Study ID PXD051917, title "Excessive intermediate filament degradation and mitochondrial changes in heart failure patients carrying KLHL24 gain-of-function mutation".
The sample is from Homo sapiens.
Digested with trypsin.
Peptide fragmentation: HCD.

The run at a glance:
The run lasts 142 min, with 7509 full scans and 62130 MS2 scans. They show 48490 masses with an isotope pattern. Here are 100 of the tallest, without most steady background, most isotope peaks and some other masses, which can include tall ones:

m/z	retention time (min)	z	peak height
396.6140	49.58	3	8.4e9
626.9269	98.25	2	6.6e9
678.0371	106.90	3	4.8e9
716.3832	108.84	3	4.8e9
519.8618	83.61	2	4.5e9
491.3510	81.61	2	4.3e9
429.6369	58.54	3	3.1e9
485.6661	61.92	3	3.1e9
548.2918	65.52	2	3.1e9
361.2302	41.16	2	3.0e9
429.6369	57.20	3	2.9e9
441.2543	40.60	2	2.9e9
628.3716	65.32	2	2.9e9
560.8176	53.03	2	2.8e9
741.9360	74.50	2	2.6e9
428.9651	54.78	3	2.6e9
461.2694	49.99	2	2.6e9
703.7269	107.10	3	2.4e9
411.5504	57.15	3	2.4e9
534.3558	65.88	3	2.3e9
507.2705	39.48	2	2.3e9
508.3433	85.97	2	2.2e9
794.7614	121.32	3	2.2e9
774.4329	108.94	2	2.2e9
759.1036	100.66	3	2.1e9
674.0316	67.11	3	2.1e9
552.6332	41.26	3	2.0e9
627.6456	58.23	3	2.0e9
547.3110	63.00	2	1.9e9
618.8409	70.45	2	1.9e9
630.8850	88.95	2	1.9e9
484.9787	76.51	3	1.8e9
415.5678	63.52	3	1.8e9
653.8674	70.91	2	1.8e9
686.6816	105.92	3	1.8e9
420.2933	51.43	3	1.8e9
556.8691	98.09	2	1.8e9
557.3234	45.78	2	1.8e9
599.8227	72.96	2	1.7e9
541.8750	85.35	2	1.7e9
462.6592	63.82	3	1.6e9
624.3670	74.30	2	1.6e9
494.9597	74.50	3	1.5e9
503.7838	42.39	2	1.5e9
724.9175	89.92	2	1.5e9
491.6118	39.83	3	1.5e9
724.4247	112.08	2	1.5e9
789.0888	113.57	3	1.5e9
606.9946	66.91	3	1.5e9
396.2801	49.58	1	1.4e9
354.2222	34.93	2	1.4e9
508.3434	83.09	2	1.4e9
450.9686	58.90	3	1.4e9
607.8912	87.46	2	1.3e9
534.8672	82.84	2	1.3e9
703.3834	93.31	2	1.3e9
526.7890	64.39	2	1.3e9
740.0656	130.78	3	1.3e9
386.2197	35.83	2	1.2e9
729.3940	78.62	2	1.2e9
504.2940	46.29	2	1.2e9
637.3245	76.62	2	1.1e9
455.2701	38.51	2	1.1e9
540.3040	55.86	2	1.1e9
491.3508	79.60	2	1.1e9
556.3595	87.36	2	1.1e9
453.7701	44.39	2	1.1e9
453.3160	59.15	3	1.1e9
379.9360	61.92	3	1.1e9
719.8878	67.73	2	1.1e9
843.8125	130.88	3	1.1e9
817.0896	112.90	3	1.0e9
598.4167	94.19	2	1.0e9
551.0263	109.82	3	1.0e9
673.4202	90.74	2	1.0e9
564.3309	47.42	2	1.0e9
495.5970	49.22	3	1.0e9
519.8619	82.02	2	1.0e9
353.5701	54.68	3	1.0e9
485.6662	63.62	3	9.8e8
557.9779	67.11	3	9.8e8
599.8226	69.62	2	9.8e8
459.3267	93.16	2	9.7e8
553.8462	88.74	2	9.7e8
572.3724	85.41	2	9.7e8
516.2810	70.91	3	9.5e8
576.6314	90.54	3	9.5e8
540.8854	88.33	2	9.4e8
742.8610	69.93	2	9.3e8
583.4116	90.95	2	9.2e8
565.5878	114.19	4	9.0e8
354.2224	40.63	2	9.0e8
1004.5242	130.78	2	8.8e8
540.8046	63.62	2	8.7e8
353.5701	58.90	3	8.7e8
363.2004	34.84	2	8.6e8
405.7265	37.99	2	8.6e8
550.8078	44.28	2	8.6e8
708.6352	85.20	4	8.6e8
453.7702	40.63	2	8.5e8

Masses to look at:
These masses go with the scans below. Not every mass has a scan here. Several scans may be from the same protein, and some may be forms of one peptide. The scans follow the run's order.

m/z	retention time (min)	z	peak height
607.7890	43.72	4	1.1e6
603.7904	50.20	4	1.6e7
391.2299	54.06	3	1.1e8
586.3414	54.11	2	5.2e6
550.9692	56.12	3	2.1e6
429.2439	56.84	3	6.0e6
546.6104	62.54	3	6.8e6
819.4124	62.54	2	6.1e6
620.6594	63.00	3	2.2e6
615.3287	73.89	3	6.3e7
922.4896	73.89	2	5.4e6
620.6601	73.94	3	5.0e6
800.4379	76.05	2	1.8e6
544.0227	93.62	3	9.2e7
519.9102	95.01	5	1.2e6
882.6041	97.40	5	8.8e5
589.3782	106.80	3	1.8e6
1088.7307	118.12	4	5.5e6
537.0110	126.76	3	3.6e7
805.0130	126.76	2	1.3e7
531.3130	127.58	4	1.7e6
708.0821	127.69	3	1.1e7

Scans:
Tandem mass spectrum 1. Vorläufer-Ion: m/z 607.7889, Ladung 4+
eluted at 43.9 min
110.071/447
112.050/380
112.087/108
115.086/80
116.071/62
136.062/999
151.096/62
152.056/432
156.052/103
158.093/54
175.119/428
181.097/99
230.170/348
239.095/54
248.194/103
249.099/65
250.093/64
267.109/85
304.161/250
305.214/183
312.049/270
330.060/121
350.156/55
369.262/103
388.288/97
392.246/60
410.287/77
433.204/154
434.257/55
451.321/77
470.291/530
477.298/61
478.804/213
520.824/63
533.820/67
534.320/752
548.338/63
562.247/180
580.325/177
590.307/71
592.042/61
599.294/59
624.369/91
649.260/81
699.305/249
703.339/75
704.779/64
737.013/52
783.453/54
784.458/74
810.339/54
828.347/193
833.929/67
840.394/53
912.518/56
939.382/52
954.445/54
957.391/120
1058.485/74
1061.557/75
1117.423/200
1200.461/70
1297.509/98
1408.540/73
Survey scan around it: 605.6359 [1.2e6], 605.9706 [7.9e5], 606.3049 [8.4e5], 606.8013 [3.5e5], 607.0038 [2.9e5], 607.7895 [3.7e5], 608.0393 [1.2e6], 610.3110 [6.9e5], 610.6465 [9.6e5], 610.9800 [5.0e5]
First choice: (tmtpro)-K(tmtpro)SDQPM(ox)C(cam)EEHEEER (99%)
Annotated peaks: 175.119 (y(1)+), 304.161 (y(2)+), 433.204 (y(3)+), 562.247 (y(4)+), 699.305 (y(5)+), 350.156 (y(5)++), 828.347 (y(6)+), 957.391 (y(7)+), 1117.423 (y(8)+), 369.262 (b(1)++), 470.291 (b(3)++), 534.320 (b(4)++), 158.093 (y(1)-NH3+), 810.339 (y(6)-H2O+), 939.382 (y(7)-H2O+), 1200.461 (y(9)-CH4SO+), 1297.509 (y(10)-CH4SO+), 110.071 (imm. H), 112.087 (imm. R-NH3), 305.214 (tag ion)

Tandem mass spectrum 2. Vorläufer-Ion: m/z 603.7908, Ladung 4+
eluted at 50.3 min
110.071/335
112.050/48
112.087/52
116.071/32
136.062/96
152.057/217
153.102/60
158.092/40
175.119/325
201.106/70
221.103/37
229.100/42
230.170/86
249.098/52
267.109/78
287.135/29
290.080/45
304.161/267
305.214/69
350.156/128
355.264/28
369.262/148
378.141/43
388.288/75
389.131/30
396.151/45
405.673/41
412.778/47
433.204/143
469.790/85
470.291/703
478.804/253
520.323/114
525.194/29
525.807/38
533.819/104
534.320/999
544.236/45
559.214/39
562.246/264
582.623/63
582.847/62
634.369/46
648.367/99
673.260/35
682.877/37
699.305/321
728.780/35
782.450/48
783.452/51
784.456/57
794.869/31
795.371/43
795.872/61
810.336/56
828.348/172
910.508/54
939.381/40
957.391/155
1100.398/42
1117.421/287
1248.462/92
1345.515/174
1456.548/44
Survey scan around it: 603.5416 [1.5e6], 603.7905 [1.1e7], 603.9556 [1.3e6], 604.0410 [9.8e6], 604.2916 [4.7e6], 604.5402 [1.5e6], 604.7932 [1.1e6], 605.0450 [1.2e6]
Relative to scan 1, this peptide measures about 15.99 Da lighter. The peaks in common include scan 1's y(2)+, y(3)+, y(4)+, y(5)+, y(5)++, y(6)+, y(7)+ and y(8)+.
First choice: (tmtpro)-K(tmtpro)SDQPMC(cam)EEHEEER (99%)
Annotated peaks: 175.119 (y(1)+), 304.161 (y(2)+), 433.204 (y(3)+), 562.246 (y(4)+), 699.305 (y(5)+), 350.156 (y(5)++), 828.348 (y(6)+), 957.391 (y(7)+), 1117.421 (y(8)+), 559.214 (y(8)++), 1248.462 (y(9)+), 1345.515 (y(10)+), 673.260 (y(10)++), 369.262 (b(1)++), 412.778 (b(2)++), 470.291 (b(3)++), 534.320 (b(4)++), 582.847 (b(5)++), 648.367 (b(6)++), 158.092 (y(1)-NH3+), 287.135 (y(2)-NH3+), 544.236 (y(4)-H2O+), 810.336 (y(6)-H2O+), 405.673 (y(6)-H2O++), 939.381 (y(7)-H2O+), 1100.398 (y(8)-NH3+), 1456.548 (y(11)-NH3+), 728.780 (y(11)-NH3++), 525.807 (b(4)-NH3++), 201.106 (internal PM-CO), 229.100 (internal PM), 249.098 (internal EH-H2O), 267.109 (internal EH), 290.080 (internal C(cam)E), 378.141 (internal EEH-H2O), 389.131 (internal PMC(cam)), 396.151 (internal EEH), 525.194 (internal EEHE), 110.071 (imm. H), 112.087 (imm. R-NH3), 305.214 (tag ion)

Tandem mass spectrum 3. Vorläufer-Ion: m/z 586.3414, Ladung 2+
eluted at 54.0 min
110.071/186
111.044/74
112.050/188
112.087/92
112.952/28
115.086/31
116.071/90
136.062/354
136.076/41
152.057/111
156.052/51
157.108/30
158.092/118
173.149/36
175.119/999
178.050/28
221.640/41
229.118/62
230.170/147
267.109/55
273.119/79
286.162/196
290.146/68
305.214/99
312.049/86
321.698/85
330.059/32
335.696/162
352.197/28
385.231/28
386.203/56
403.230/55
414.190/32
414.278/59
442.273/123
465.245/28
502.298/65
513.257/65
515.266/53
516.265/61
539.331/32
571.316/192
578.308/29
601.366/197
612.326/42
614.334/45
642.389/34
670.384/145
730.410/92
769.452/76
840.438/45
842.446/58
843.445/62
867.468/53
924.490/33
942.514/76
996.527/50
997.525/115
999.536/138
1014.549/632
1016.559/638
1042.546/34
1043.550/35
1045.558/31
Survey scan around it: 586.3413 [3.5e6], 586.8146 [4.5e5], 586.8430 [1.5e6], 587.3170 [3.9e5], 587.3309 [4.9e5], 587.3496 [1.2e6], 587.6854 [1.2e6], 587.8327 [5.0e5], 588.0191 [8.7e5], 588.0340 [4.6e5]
First choice: (tmtpro)-HEVVLDR (99%)
Annotated peaks: 175.119 (y(1)+), 290.146 (y(2)+), 403.230 (y(3)+), 502.298 (y(4)+), 601.366 (y(5)+), 730.410 (y(6)+), 442.273 (b(1)+), 571.316 (b(2)+), 670.384 (b(3)+), 769.452 (b(4)+), 385.231 (b(4)++), 157.108 (y(1)-H2O+), 158.092 (y(1)-NH3+), 273.119 (y(2)-NH3+), 386.203 (y(3)-NH3+), 414.278 (a(1)+), 642.389 (a(3)+), 110.071 (imm. H), 112.087 (imm. R-NH3), 305.214 (tag ion)

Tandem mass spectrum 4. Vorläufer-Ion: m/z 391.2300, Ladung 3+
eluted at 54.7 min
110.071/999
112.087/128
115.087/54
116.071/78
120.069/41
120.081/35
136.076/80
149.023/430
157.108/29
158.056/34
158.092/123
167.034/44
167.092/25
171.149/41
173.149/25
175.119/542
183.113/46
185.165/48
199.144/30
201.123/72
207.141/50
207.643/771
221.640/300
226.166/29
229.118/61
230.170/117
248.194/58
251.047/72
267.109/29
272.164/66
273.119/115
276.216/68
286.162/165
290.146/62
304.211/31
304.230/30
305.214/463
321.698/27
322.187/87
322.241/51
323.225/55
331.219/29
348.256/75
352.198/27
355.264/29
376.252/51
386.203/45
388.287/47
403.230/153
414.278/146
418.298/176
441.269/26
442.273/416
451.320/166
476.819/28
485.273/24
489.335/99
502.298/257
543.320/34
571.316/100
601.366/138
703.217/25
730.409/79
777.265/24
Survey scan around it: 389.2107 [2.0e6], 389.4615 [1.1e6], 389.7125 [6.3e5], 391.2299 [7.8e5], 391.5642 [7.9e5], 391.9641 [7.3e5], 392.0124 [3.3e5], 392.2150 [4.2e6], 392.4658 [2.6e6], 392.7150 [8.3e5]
Same neutral mass as scan 3, in a different charge state. Recurring here: scan 3's b(1)+, b(2)+, y(1)+, y(2)+, y(3)+, y(4)+, y(5)+ and y(6)+.
First choice: (tmtpro)-HEVVLDR (99%)
Annotated peaks: 175.119 (y(1)+), 290.146 (y(2)+), 403.230 (y(3)+), 502.298 (y(4)+), 601.366 (y(5)+), 730.409 (y(6)+), 442.273 (b(1)+), 221.640 (b(1)++), 571.316 (b(2)+), 286.162 (b(2)++), 157.108 (y(1)-H2O+), 158.092 (y(1)-NH3+), 273.119 (y(2)-NH3+), 386.203 (y(3)-NH3+), 485.273 (y(4)-NH3+), 414.278 (a(1)+), 543.320 (a(2)+), 171.149 (internal VV-CO), 199.144 (internal VV), 201.123 (internal EV-CO), 229.118 (internal EV), 441.269 (internal EVVL), 110.071 (imm. H), 112.087 (imm. R-NH3), 305.214 (tag ion)

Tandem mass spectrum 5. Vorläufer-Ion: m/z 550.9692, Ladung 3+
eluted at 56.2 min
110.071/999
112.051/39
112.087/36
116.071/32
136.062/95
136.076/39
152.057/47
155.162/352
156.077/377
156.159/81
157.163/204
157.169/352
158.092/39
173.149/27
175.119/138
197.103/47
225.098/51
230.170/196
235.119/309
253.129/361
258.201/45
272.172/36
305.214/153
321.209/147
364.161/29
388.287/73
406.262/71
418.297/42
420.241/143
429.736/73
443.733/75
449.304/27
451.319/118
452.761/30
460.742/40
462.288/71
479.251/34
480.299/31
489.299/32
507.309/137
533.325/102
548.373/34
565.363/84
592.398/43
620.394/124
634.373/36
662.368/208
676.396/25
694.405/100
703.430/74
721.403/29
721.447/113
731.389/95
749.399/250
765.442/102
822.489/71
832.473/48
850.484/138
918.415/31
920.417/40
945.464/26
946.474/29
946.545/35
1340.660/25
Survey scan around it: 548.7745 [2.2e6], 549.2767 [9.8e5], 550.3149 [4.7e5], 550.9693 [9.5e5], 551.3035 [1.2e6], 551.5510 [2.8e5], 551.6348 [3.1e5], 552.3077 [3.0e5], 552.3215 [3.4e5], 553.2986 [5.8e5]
First choice: (tmtpro)-DIESHAENK(tmtpro) (99%)
Annotated peaks: 451.319 (y(1)+), 565.363 (y(2)+), 694.405 (y(3)+), 765.442 (y(4)+), 420.241 (b(1)+), 533.325 (b(2)+), 662.368 (b(3)+), 749.399 (b(4)+), 443.733 (b(5)++), 479.251 (b(6)++), 676.396 (y(3)-H2O+), 731.389 (b(4)-H2O+), 634.373 (a(3)+), 721.403 (a(4)+), 110.071 (imm. H), 305.214 (tag ion)

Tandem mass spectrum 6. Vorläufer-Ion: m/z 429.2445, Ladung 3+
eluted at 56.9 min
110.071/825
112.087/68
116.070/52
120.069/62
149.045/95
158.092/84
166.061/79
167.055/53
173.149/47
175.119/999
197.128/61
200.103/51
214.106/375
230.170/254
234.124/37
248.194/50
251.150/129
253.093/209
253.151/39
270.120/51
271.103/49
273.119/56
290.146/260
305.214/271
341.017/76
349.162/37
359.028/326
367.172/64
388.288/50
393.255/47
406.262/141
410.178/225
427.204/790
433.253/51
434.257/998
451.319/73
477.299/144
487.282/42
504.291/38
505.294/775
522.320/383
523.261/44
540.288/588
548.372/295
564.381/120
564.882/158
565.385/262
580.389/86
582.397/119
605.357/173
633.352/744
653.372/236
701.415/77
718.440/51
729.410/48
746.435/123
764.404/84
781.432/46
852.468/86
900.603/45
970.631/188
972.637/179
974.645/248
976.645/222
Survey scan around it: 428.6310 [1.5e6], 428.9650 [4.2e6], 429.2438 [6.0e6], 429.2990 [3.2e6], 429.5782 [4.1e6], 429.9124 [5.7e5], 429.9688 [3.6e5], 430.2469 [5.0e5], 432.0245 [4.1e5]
First choice: (tmtpro)-EAQLIHDR (99%)
Annotated peaks: 175.119 (y(1)+), 290.146 (y(2)+), 427.204 (y(3)+), 214.106 (y(3)++), 540.288 (y(4)+), 653.372 (y(5)+), 781.432 (y(6)+), 852.468 (y(7)+), 434.257 (b(1)+), 505.294 (b(2)+), 633.352 (b(3)+), 746.435 (b(4)+), 158.092 (y(1)-NH3+), 273.119 (y(2)-NH3+), 410.178 (y(3)-NH3+), 523.261 (y(4)-NH3+), 764.404 (y(6)-NH3+), 487.282 (b(2)-H2O+), 729.410 (b(4)-NH3+), 406.262 (a(1)+), 477.299 (a(2)+), 605.357 (a(3)+), 718.440 (a(4)+), 200.103 (internal AQ), 251.150 (internal IH), 253.093 (internal HD), 110.071 (imm. H), 112.087 (imm. R-NH3), 305.214 (tag ion)

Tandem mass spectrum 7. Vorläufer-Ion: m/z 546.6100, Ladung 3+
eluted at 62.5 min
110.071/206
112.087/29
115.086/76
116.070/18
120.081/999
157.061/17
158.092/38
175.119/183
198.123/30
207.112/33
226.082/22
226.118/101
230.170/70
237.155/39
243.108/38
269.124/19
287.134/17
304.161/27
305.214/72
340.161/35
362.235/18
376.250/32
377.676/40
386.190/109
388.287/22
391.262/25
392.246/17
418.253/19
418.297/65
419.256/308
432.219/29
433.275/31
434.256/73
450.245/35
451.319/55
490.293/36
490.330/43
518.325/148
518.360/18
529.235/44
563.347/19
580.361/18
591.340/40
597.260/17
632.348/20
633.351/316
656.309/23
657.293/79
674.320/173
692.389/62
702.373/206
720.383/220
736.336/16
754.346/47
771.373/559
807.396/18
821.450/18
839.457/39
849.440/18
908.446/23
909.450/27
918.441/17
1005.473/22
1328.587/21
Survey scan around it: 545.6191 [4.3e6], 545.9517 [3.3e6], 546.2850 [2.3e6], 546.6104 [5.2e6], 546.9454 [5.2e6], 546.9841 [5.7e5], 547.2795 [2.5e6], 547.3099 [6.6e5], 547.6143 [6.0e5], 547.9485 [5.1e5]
First choice: (tmtpro)-NVDSFPQNQER (99%)
Annotated peaks: 175.119 (y(1)+), 304.161 (y(2)+), 432.219 (y(3)+), 674.320 (y(5)+), 771.373 (y(6)+), 386.190 (y(6)++), 918.441 (y(7)+), 1005.473 (y(8)+), 419.256 (b(1)+), 518.325 (b(2)+), 633.351 (b(3)+), 720.383 (b(4)+), 158.092 (y(1)-NH3+), 287.134 (y(2)-NH3+), 529.235 (y(4)-NH3+), 656.309 (y(5)-H2O+), 657.293 (y(5)-NH3+), 754.346 (y(6)-NH3+), 377.676 (y(6)-NH3++), 702.373 (b(4)-H2O+), 849.440 (b(5)-H2O+), 391.262 (a(1)+), 490.330 (a(2)+), 692.389 (a(4)+), 198.123 (internal PQ-CO), 226.118 (internal PQ), 243.108 (internal QN), 340.161 (internal PQN), 597.260 (internal PQNQE), 112.087 (imm. R-NH3), 120.081 (imm. F), 305.214 (tag ion)
Likely interfering peptide: (tmtpro)-GQTHTLEDFQR, 3+, precursor 545.95. Ions: 450.245 (y(3)+), 490.293 (b(2)+), 591.340 (b(3)+), 807.396 (y(6)+), 908.446 (y(7)+)

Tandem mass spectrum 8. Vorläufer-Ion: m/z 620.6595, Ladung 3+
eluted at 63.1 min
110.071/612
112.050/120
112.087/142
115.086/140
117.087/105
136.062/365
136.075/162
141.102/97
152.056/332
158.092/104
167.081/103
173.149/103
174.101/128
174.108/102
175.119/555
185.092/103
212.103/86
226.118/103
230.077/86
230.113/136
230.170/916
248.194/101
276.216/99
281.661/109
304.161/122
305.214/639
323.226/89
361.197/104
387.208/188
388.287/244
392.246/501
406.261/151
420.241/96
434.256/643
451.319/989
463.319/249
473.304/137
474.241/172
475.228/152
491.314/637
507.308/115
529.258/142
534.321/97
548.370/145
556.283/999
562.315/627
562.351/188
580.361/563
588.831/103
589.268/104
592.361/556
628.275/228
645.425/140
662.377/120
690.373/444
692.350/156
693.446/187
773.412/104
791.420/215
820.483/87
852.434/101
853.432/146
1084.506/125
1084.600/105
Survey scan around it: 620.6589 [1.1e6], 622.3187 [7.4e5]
First choice: (tmtpro)-EQQTM(ox)DNLEK(tmtpro) (99%)
Annotated peaks: 451.319 (y(1)+), 580.361 (y(2)+), 693.446 (y(3)+), 434.256 (b(1)+), 562.315 (b(2)+), 690.373 (b(3)+), 791.420 (b(4)+), 562.351 (y(2)-H2O+), 773.412 (b(4)-H2O+), 406.261 (a(1)+), 534.321 (a(2)+), 662.377 (a(3)+), 305.214 (tag ion)

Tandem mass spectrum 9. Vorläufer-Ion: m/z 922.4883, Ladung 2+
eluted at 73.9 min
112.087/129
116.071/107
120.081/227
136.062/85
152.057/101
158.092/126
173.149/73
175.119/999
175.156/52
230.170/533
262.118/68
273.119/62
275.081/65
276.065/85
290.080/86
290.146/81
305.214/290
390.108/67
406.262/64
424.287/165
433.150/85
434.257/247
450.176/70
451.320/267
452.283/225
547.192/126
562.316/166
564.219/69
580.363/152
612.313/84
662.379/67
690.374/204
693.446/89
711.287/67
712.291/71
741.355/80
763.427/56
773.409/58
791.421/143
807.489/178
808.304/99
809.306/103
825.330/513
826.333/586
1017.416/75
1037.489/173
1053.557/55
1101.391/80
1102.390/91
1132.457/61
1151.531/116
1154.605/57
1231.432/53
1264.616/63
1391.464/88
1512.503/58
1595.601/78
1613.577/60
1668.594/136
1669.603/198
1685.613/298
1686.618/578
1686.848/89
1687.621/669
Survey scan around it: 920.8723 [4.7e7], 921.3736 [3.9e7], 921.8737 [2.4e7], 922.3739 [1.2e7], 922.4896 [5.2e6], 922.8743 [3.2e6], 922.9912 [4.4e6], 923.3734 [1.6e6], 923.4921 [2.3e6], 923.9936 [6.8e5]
Against scan 8, the neutral mass is about 15.99 Da lighter. Shared peaks include that scan's b(1)+, b(2)+, b(3)+, b(4)+, y(1)+, y(2)+ and y(3)+.
First choice: (tmtpro)-EQQTMDNLEK(tmtpro) (99%)
Annotated peaks: 451.320 (y(1)+), 580.363 (y(2)+), 693.446 (y(3)+), 807.489 (y(4)+), 1053.557 (y(6)+), 1154.605 (y(7)+), 434.257 (b(1)+), 562.316 (b(2)+), 690.374 (b(3)+), 791.421 (b(4)+), 1037.489 (b(6)+), 1151.531 (b(7)+), 1264.616 (b(8)+), 773.409 (b(4)-H2O+), 406.262 (a(1)+), 662.379 (a(3)+), 763.427 (a(4)+), 305.214 (tag ion)

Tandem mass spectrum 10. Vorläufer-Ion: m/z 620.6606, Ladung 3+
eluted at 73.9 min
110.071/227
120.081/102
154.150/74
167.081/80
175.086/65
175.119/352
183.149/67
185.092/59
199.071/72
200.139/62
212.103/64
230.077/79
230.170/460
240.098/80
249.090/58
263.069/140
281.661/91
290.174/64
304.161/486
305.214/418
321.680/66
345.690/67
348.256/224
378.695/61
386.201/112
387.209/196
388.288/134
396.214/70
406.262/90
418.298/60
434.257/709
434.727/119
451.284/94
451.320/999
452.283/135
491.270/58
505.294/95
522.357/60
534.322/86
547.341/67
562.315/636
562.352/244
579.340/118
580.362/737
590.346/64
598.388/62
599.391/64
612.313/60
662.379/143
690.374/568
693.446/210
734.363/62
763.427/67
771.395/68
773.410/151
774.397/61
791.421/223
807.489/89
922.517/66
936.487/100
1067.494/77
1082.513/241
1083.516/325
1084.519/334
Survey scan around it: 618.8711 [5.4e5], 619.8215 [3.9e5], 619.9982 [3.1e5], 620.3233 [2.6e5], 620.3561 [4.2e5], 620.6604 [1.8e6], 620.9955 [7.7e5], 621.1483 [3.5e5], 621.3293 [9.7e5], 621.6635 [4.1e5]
The same precursor as scan 8, but 11 min later. The peaks in common include scan 8's b(1)+, b(2)+, b(3)+, b(4)+, y(1)+, y(2)+ and y(3)+.
First choice: (tmtpro)-EQQTM(ox)DNLEK(tmtpro) (99%)
Annotated peaks: 451.320 (y(1)+), 580.362 (y(2)+), 693.446 (y(3)+), 807.489 (y(4)+), 922.517 (y(5)+), 434.257 (b(1)+), 562.315 (b(2)+), 690.374 (b(3)+), 791.421 (b(4)+), 562.352 (y(2)-H2O+), 773.410 (b(4)-H2O+), 774.397 (b(4)-NH3+), 406.262 (a(1)+), 534.322 (a(2)+), 662.379 (a(3)+), 763.427 (a(4)+), 230.077 (internal DN), 249.090 (internal TM(ox)), 263.069 (internal M(ox)D), 305.214 (tag ion)

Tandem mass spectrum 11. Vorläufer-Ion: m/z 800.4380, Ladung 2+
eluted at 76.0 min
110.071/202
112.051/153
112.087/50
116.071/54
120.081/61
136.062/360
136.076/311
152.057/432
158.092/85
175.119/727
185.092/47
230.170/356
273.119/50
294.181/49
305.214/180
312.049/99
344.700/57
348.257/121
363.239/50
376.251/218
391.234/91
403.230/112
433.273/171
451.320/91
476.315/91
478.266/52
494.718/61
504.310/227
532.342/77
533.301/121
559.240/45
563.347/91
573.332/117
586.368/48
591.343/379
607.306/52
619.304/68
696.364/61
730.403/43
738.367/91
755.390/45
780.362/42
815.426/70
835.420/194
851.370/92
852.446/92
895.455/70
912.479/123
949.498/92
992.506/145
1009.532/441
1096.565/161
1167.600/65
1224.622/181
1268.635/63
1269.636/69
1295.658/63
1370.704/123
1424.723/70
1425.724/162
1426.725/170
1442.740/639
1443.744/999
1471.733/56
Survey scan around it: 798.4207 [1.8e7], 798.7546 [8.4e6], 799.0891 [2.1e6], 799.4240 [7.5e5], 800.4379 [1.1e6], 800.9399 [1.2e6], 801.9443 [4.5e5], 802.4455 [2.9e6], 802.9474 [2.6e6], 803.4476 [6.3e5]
First choice: (tmtpro)-AGASPPPVSELDR (99%)
Annotated peaks: 175.119 (y(1)+), 403.230 (y(3)+), 619.304 (y(5)+), 815.426 (y(7)+), 912.479 (y(8)+), 1009.532 (y(9)+), 1096.565 (y(10)+), 1167.600 (y(11)+), 1224.622 (y(12)+), 376.251 (b(1)+), 433.273 (b(2)+), 504.310 (b(3)+), 591.343 (b(4)+), 158.092 (y(1)-NH3+), 273.119 (y(2)-NH3+), 895.455 (y(8)-NH3+), 992.506 (y(9)-NH3+), 573.332 (b(4)-H2O+), 348.257 (a(1)+), 476.315 (a(3)+), 563.347 (a(4)+), 294.181 (internal PPV), 391.234 (internal PPPV), 478.266 (internal PPPVS), 607.306 (internal PPPVSE), 112.087 (imm. R-NH3), 305.214 (tag ion)

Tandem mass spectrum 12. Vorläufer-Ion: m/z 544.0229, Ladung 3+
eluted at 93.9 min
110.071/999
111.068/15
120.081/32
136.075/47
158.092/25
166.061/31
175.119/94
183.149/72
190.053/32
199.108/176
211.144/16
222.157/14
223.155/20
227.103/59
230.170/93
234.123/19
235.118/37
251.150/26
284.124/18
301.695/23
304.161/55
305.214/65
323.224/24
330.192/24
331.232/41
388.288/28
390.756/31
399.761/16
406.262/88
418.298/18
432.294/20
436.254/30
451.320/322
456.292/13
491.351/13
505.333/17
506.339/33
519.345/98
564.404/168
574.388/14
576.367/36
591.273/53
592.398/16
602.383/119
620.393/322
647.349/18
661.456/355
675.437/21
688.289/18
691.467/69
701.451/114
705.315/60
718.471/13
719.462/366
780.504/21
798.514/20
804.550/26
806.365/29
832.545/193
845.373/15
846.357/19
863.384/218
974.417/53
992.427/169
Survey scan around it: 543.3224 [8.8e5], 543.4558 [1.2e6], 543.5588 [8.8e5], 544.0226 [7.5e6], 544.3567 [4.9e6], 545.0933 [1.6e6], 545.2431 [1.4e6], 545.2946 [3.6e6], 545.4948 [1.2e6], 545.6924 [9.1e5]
First choice: (tmtpro)-TLTVLHPLK(tmtpro) (99%)
Annotated peaks: 451.320 (y(1)+), 564.404 (y(2)+), 661.456 (y(3)+), 331.232 (y(3)++), 798.514 (y(4)+), 399.761 (y(4)++), 406.262 (b(1)+), 519.345 (b(2)+), 620.393 (b(3)+), 719.462 (b(4)+), 832.545 (b(5)+), 780.504 (y(4)-H2O+), 602.383 (b(3)-H2O+), 701.451 (b(4)-H2O+), 491.351 (a(2)+), 592.398 (a(3)+), 691.467 (a(4)+), 804.550 (a(5)+), 183.149 (internal PL-CO), 211.144 (internal PL), 223.155 (internal LH-CO), 235.118 (internal HP), 251.150 (internal LH), 110.071 (imm. H), 305.214 (tag ion)

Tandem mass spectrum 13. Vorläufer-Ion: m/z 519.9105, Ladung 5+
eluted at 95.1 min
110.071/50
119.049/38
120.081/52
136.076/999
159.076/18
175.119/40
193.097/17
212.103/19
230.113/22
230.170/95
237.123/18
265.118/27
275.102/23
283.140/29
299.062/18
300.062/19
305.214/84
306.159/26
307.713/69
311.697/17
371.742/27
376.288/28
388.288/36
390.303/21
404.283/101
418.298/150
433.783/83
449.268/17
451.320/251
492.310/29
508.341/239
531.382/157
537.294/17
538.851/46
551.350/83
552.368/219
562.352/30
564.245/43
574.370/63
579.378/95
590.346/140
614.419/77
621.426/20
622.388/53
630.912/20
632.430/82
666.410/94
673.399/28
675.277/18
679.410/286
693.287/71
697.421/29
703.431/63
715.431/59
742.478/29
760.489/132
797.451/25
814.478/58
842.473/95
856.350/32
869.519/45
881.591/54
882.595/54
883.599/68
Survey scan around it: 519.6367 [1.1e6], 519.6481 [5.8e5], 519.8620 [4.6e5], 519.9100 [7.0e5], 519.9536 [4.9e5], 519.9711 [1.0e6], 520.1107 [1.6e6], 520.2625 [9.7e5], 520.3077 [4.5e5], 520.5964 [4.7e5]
First choice: (tmtpro)-EK(tmtpro)PLALYVFSHNHK(tmtpro) (90%)
Annotated peaks: 451.320 (y(1)+), 537.294 (y(6)++), 433.783 (b(2)++), 538.851 (b(4)++), 574.370 (b(5)++), 630.912 (b(6)++), 110.071 (imm. H), 120.081 (imm. F), 136.076 (imm. Y), 305.214 (tag ion)
Likely interfering peptide: (tmtpro)-LLTQMSAGK(tmtpro), 3+, precursor 519.65. Ions: 508.341 (y(2)+), 531.382 (b(2)+), 579.378 (y(3)+), 632.430 (b(3)+), 666.410 (y(4)+), 760.489 (b(4)+), 797.451 (y(5)+)

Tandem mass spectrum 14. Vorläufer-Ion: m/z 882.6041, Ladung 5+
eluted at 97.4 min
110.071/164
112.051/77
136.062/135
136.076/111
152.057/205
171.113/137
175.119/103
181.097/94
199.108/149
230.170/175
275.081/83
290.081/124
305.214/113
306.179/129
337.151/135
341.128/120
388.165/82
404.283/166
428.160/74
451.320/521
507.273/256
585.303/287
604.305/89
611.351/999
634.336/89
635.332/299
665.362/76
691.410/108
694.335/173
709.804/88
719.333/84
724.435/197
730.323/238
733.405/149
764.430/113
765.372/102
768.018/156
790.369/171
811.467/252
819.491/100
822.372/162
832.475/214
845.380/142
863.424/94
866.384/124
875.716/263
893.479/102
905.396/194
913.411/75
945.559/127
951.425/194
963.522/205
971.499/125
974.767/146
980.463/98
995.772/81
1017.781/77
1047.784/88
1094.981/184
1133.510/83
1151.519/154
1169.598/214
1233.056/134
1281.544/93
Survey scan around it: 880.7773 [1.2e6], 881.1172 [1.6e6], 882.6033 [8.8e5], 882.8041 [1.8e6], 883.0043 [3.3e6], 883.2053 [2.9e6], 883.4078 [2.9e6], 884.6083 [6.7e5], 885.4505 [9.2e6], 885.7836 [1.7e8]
First choice: (tmtpro)-SDQPMC(cam)EEHEEERINIYC(cam)LNC(cam)EVPTC(cam)SLC(cam)K(tmtpro) (99%)
Annotated peaks: 451.320 (y(1)+), 611.351 (y(2)+), 306.179 (y(2)++), 724.435 (y(3)+), 811.467 (y(4)+), 971.499 (y(5)+), 1169.598 (y(7)+), 585.303 (y(7)++), 507.273 (b(2)+), 635.332 (b(3)+), 863.424 (b(5)+), 1281.544 (b(8)+), 709.804 (b(9)++), 1094.981 (b(15)++), 730.323 (b(15)+++), 1151.519 (b(16)++), 768.018 (b(16)+++), 1233.056 (b(17)++), 822.372 (b(17)+++), 875.716 (b(18)+++), 913.411 (b(19)+++), 951.425 (b(20)+++), 1047.784 (b(22)+++), 171.113 (internal PT-CO), 181.097 (internal PT-H2O), 199.108 (internal PT), 275.081 (internal NC(cam)), 290.081 (internal C(cam)E), 388.165 (internal C(cam)LN), 110.071 (imm. H), 136.076 (imm. Y), 305.214 (tag ion)

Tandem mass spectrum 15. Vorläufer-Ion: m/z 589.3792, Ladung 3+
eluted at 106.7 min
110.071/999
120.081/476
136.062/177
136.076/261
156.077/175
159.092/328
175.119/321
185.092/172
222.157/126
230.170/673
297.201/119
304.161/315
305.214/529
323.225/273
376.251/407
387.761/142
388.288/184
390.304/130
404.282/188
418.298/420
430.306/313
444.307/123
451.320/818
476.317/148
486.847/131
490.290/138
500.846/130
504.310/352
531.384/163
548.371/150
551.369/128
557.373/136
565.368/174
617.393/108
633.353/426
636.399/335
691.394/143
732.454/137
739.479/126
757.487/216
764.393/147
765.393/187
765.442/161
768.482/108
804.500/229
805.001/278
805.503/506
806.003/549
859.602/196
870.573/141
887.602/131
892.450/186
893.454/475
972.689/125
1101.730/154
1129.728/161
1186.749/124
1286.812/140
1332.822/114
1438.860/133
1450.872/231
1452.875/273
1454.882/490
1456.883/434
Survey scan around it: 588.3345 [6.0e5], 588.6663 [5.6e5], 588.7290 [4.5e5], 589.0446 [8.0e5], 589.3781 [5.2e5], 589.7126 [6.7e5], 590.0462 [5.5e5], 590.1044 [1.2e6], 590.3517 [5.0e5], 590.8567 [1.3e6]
First choice: (tmtpro)-RILSLLEGQK(tmtpro) selected as M+1 (98%)
Annotated peaks: 451.320 (y(1)+), 636.399 (y(3)+), 765.442 (y(4)+), 387.761 (b(4)++), 887.602 (b(5)+), 444.307 (b(5)++), 500.846 (b(6)++), 1129.728 (b(7)+), 565.368 (b(7)++), 1186.749 (b(8)+), 1286.812 (y(9)-H2O+), 557.373 (b(2)-NH3+), 757.487 (b(4)-NH3+), 870.573 (b(5)-NH3+), 859.602 (a(5)+), 1101.730 (a(7)+), 305.214 (tag ion)

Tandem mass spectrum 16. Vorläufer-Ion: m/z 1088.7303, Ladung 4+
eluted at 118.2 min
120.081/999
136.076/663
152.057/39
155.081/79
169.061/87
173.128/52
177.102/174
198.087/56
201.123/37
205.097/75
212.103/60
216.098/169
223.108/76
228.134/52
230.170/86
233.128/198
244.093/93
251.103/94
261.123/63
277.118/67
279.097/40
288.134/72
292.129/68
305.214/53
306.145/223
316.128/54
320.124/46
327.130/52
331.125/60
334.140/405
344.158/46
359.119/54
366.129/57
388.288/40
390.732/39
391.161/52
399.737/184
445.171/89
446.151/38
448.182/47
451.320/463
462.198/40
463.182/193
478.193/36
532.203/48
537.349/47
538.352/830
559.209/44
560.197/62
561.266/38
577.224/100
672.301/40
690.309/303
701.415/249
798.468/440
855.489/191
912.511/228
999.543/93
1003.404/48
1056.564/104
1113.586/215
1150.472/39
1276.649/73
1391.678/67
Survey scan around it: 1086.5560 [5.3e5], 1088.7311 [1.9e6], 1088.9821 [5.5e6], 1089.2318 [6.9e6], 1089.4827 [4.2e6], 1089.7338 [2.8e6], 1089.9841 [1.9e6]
First choice: (ac)-SGFENLNTDFYQTSYSIDDQSQQSYDYGGSGGPYSK(tmtpro) (90%)
Annotated peaks: 451.320 (y(1)+), 538.352 (y(2)+), 701.415 (y(3)+), 798.468 (y(4)+), 399.737 (y(4)++), 855.489 (y(5)+), 912.511 (y(6)+), 999.543 (y(7)+), 1056.564 (y(8)+), 1113.586 (y(9)+), 1276.649 (y(10)+), 1391.678 (y(11)+), 334.140 (b(3)+), 463.182 (b(4)+), 577.224 (b(5)+), 690.309 (b(6)+), 390.732 (y(4)-H2O++), 169.061 (b(2)-H2O+), 316.128 (b(3)-H2O+), 445.171 (b(4)-H2O+), 559.209 (b(5)-H2O+), 560.197 (b(5)-NH3+), 672.301 (b(6)-H2O+), 1003.404 (b(9)-NH3+), 1150.472 (b(10)-NH3+), 306.145 (a(3)+), 155.081 (internal GP), 173.128 (internal SI-CO), 177.102 (internal GF-CO), 198.087 (internal NT-H2O), 201.123 (internal SI), 205.097 (internal GF), 212.103 (internal GGP), 216.098 (internal NT), 223.108 (internal SY-CO), 228.134 (internal NL), 233.128 (internal PY-CO), 244.093 (internal EN), 251.103 (internal SY), 261.123 (internal PY), 277.118 (internal FE), 279.097 (internal YD), 292.129 (internal YQ), 331.125 (internal NTD), 344.158 (internal QSQ), 359.119 (internal DDQ), 366.129 (internal SYD), 391.161 (internal FEN), 446.151 (internal DDQS), 448.182 (internal GFEN), 478.193 (internal NTDF), 120.081 (imm. F), 136.076 (imm. Y), 305.214 (tag ion)

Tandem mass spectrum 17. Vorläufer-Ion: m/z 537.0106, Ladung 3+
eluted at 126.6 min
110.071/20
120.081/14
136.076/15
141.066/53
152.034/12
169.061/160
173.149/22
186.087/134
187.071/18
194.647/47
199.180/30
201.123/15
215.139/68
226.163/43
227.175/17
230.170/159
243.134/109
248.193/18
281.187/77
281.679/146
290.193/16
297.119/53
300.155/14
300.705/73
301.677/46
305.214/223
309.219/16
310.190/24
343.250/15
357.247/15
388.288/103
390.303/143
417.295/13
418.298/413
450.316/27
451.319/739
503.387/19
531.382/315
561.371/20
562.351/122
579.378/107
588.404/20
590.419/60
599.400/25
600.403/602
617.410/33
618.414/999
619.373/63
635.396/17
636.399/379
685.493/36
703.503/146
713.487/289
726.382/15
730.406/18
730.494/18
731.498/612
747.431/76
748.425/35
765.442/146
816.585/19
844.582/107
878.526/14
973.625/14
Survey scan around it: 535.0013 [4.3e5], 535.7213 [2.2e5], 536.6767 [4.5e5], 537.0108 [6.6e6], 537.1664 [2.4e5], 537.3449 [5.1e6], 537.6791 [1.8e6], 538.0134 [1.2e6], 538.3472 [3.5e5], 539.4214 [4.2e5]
First choice: (tmtpro)-ILSLLEGQK(tmtpro) (99%)
Annotated peaks: 451.319 (y(1)+), 226.163 (y(1)++), 579.378 (y(2)+), 290.193 (y(2)++), 636.399 (y(3)+), 765.442 (y(4)+), 878.526 (y(5)+), 418.298 (b(1)+), 531.382 (b(2)+), 618.414 (b(3)+), 731.498 (b(4)+), 844.582 (b(5)+), 973.625 (b(6)+), 561.371 (y(2)-H2O+), 562.351 (y(2)-NH3+), 281.679 (y(2)-NH3++), 619.373 (y(3)-NH3+), 310.190 (y(3)-NH3++), 747.431 (y(4)-H2O+), 600.403 (b(3)-H2O+), 713.487 (b(4)-H2O+), 390.303 (a(1)+), 503.387 (a(2)+), 590.419 (a(3)+), 703.503 (a(4)+), 816.585 (a(5)+), 169.061 (internal EG-H2O), 186.087 (internal GQ), 187.071 (internal EG), 199.180 (internal LL-CO), 201.123 (internal LS), 215.139 (internal LE-CO), 227.175 (internal LL), 243.134 (internal LE), 300.155 (internal LEG), 305.214 (tag ion)

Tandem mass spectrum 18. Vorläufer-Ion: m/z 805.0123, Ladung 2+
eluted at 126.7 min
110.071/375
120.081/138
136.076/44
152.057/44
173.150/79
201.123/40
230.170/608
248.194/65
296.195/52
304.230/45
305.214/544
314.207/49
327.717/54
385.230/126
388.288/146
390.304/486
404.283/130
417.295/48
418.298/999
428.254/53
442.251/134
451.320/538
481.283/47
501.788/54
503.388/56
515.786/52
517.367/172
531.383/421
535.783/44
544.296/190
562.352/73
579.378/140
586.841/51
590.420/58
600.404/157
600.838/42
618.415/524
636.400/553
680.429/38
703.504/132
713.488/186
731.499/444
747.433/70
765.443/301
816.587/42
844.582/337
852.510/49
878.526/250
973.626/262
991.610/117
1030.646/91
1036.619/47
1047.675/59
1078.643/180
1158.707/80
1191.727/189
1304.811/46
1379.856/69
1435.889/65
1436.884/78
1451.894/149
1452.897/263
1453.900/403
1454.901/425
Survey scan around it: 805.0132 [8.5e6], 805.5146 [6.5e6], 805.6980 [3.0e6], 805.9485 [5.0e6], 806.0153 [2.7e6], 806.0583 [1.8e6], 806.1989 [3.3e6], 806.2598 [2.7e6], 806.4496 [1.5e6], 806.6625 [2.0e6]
The same neutral mass as scan 17, in a different charge state and at about the same time. Recurring here: that scan's b(4)+, b(5)+, b(6)+, y(1)+, y(2)+, y(3)+, y(4)+ and y(5)+.
First choice: (tmtpro)-ILSLLEGQK(tmtpro) (99%)
Annotated peaks: 451.320 (y(1)+), 579.378 (y(2)+), 636.400 (y(3)+), 765.443 (y(4)+), 878.526 (y(5)+), 991.610 (y(6)+), 1078.643 (y(7)+), 1191.727 (y(8)+), 418.298 (b(1)+), 531.383 (b(2)+), 618.415 (b(3)+), 731.499 (b(4)+), 844.582 (b(5)+), 973.626 (b(6)+), 1030.646 (b(7)+), 1158.707 (b(8)+), 562.352 (y(2)-NH3+), 747.433 (y(4)-H2O+), 600.404 (b(3)-H2O+), 713.488 (b(4)-H2O+), 390.304 (a(1)+), 503.388 (a(2)+), 590.420 (a(3)+), 703.504 (a(4)+), 816.587 (a(5)+), 201.123 (internal LS), 296.195 (internal LSL-H2O), 314.207 (internal LSL), 305.214 (tag ion)

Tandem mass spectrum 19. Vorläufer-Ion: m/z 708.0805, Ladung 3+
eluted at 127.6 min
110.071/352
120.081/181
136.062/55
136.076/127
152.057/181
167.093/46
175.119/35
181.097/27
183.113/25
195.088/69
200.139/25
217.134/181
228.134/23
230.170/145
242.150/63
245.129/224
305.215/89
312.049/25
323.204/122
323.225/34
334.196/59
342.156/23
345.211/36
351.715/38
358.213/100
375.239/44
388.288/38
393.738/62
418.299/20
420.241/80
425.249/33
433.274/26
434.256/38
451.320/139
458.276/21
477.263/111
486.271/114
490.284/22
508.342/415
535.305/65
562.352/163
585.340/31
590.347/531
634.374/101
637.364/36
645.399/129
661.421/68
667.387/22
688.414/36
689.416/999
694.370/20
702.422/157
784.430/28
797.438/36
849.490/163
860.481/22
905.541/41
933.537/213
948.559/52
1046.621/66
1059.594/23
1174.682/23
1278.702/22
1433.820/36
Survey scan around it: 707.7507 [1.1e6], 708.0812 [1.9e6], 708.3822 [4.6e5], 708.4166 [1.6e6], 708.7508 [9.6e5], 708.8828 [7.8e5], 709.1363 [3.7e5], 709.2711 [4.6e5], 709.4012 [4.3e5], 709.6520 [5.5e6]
First choice: (tmtpro)-DGIVPFLQVFGHGK(tmtpro) (99%)
Annotated peaks: 451.320 (y(1)+), 508.342 (y(2)+), 645.399 (y(3)+), 323.204 (y(3)++), 702.422 (y(4)+), 351.715 (y(4)++), 849.490 (y(5)+), 425.249 (y(5)++), 948.559 (y(6)+), 1433.820 (y(10)+), 420.241 (b(1)+), 477.263 (b(2)+), 590.347 (b(3)+), 689.416 (b(4)+), 933.537 (b(6)+), 1046.621 (b(7)+), 1174.682 (b(8)+), 1059.594 (y(7)-NH3+), 562.352 (a(3)+), 661.421 (a(4)+), 905.541 (a(6)+), 167.093 (internal GH-CO), 195.088 (internal GH), 200.139 (internal QV-CO), 217.134 (internal PF-CO), 228.134 (internal QV), 242.150 (internal LQ), 245.129 (internal PF), 342.156 (internal FGH), 358.213 (internal PFL), 486.271 (internal PFLQ), 585.340 (internal PFLQV), 110.071 (imm. H), 120.081 (imm. F), 305.215 (tag ion)

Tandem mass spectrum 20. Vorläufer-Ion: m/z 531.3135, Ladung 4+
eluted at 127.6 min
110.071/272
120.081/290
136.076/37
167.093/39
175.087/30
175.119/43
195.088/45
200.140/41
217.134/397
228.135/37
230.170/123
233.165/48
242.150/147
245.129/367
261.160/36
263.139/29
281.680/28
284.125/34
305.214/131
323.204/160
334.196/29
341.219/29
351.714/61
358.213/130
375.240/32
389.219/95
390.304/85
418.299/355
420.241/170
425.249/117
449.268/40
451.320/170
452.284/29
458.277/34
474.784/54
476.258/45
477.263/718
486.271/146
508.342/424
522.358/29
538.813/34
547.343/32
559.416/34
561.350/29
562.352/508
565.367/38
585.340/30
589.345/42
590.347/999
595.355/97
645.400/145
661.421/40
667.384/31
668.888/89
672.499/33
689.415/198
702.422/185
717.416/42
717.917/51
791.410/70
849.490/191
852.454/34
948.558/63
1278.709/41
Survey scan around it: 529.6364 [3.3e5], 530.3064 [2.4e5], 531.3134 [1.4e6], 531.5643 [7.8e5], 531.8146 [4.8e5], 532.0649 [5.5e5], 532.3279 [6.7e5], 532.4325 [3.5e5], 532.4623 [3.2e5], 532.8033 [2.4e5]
The same neutral mass as scan 19, at another charge and at about the same time. Recurring here: that scan's y(2)+, y(3)+, y(3)++, y(4)+, y(4)++, y(5)+, y(5)++ and y(6)+.
First choice: (tmtpro)-DGIVPFLQVFGHGK(tmtpro) (99%)
Annotated peaks: 451.320 (y(1)+), 508.342 (y(2)+), 645.400 (y(3)+), 323.204 (y(3)++), 702.422 (y(4)+), 351.714 (y(4)++), 849.490 (y(5)+), 425.249 (y(5)++), 948.558 (y(6)+), 474.784 (y(6)++), 538.813 (y(7)++), 595.355 (y(8)++), 668.888 (y(9)++), 717.416 (y(10)++), 420.241 (b(1)+), 477.263 (b(2)+), 590.347 (b(3)+), 689.415 (b(4)+), 449.268 (a(2)+), 562.352 (a(3)+), 661.421 (a(4)+), 167.093 (internal GH-CO), 195.088 (internal GH), 200.140 (internal QV-CO), 217.134 (internal PF-CO), 228.135 (internal QV), 233.165 (internal FL-CO), 242.150 (internal LQ), 245.129 (internal PF), 261.160 (internal FL), 341.219 (internal LQV), 358.213 (internal PFL), 389.219 (internal FLQ), 486.271 (internal PFLQ), 585.340 (internal PFLQV), 110.071 (imm. H), 120.081 (imm. F), 305.214 (tag ion), 717.917 (y(10)++ 13C)

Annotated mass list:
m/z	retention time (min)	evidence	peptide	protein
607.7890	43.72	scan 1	(tmtpro)-K(tmtpro)SDQPM(ox)C(cam)EEHEEER	TRIM55
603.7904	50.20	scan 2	(tmtpro)-K(tmtpro)SDQPMC(cam)EEHEEER	TRIM55
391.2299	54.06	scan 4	(tmtpro)-HEVVLDR	TRIM55 (or a close relative)
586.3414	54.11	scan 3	(tmtpro)-HEVVLDR	TRIM55 (or a close relative)
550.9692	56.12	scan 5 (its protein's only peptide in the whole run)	(tmtpro)-DIESHAENK(tmtpro)	INO80 (rests on one peptide)
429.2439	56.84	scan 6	(tmtpro)-EAQLIHDR	SLC12A7
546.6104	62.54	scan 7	(tmtpro)-NVDSFPQNQER	SLC12A7
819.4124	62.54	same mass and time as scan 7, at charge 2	(tmtpro)-NVDSFPQNQER	SLC12A7
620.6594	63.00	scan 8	(tmtpro)-EQQTM(ox)DNLEK(tmtpro)	TRIM55
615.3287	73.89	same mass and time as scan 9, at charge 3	(tmtpro)-EQQTMDNLEK(tmtpro)	TRIM55
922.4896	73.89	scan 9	(tmtpro)-EQQTMDNLEK(tmtpro)	TRIM55
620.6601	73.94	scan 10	(tmtpro)-EQQTM(ox)DNLEK(tmtpro)	TRIM55
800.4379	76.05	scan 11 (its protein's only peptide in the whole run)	(tmtpro)-AGASPPPVSELDR	TMEM160 (rests on one peptide)
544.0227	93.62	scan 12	(tmtpro)-TLTVLHPLK(tmtpro)	YIPF5
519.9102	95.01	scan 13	(tmtpro)-EK(tmtpro)PLALYVFSHNHK(tmtpro)	ALDH3A2
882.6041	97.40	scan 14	(tmtpro)-SDQPMC(cam)EEHEEERINIYC(cam)LNC(cam)EVPTC(cam)SLC(cam)K(tmtpro)	TRIM55
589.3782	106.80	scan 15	(tmtpro)-RILSLLEGQK(tmtpro) selected as M+1	ALDH3A2
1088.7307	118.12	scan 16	(ac)-SGFENLNTDFYQTSYSIDDQSQQSYDYGGSGGPYSK(tmtpro)	YIPF5
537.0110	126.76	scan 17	(tmtpro)-ILSLLEGQK(tmtpro)	ALDH3A2
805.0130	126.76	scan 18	(tmtpro)-ILSLLEGQK(tmtpro)	ALDH3A2
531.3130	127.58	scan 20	(tmtpro)-DGIVPFLQVFGHGK(tmtpro)	SLC12A7 (or a close relative)
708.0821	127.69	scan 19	(tmtpro)-DGIVPFLQVFGHGK(tmtpro)	SLC12A7 (or a close relative)

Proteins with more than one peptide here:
- Scans 1, 2, 3, 4, 8, 9, 10 and 14: 4 peptides of Tripartite motif-containing protein 55 (TRIM55, Q9BYV6). These scans cover residues 13-22, 83-89 and 118-148 of its 548 residues. 1 of the peptides could also come from a close relative.
- Scans 6, 7, 19 and 20: 3 peptides of Solute carrier family 12 member 7 (SLC12A7, Q9Y666). These scans cover residues 536-549, 830-840 and 949-956 of its 1083 residues. 1 of the peptides could also come from a close relative.
- Scans 12 and 16: 2 peptides of Protein YIPF5 (YIPF5, Q969M3). These scans cover residues 2-37 and 107-115 of its 257 residues.
- Scans 13, 15, 17 and 18: 3 peptides of Aldehyde dehydrogenase family 3 member A2 (ALDH3A2, P51648). These scans cover residues 290-299 and 356-369 of its 485 residues.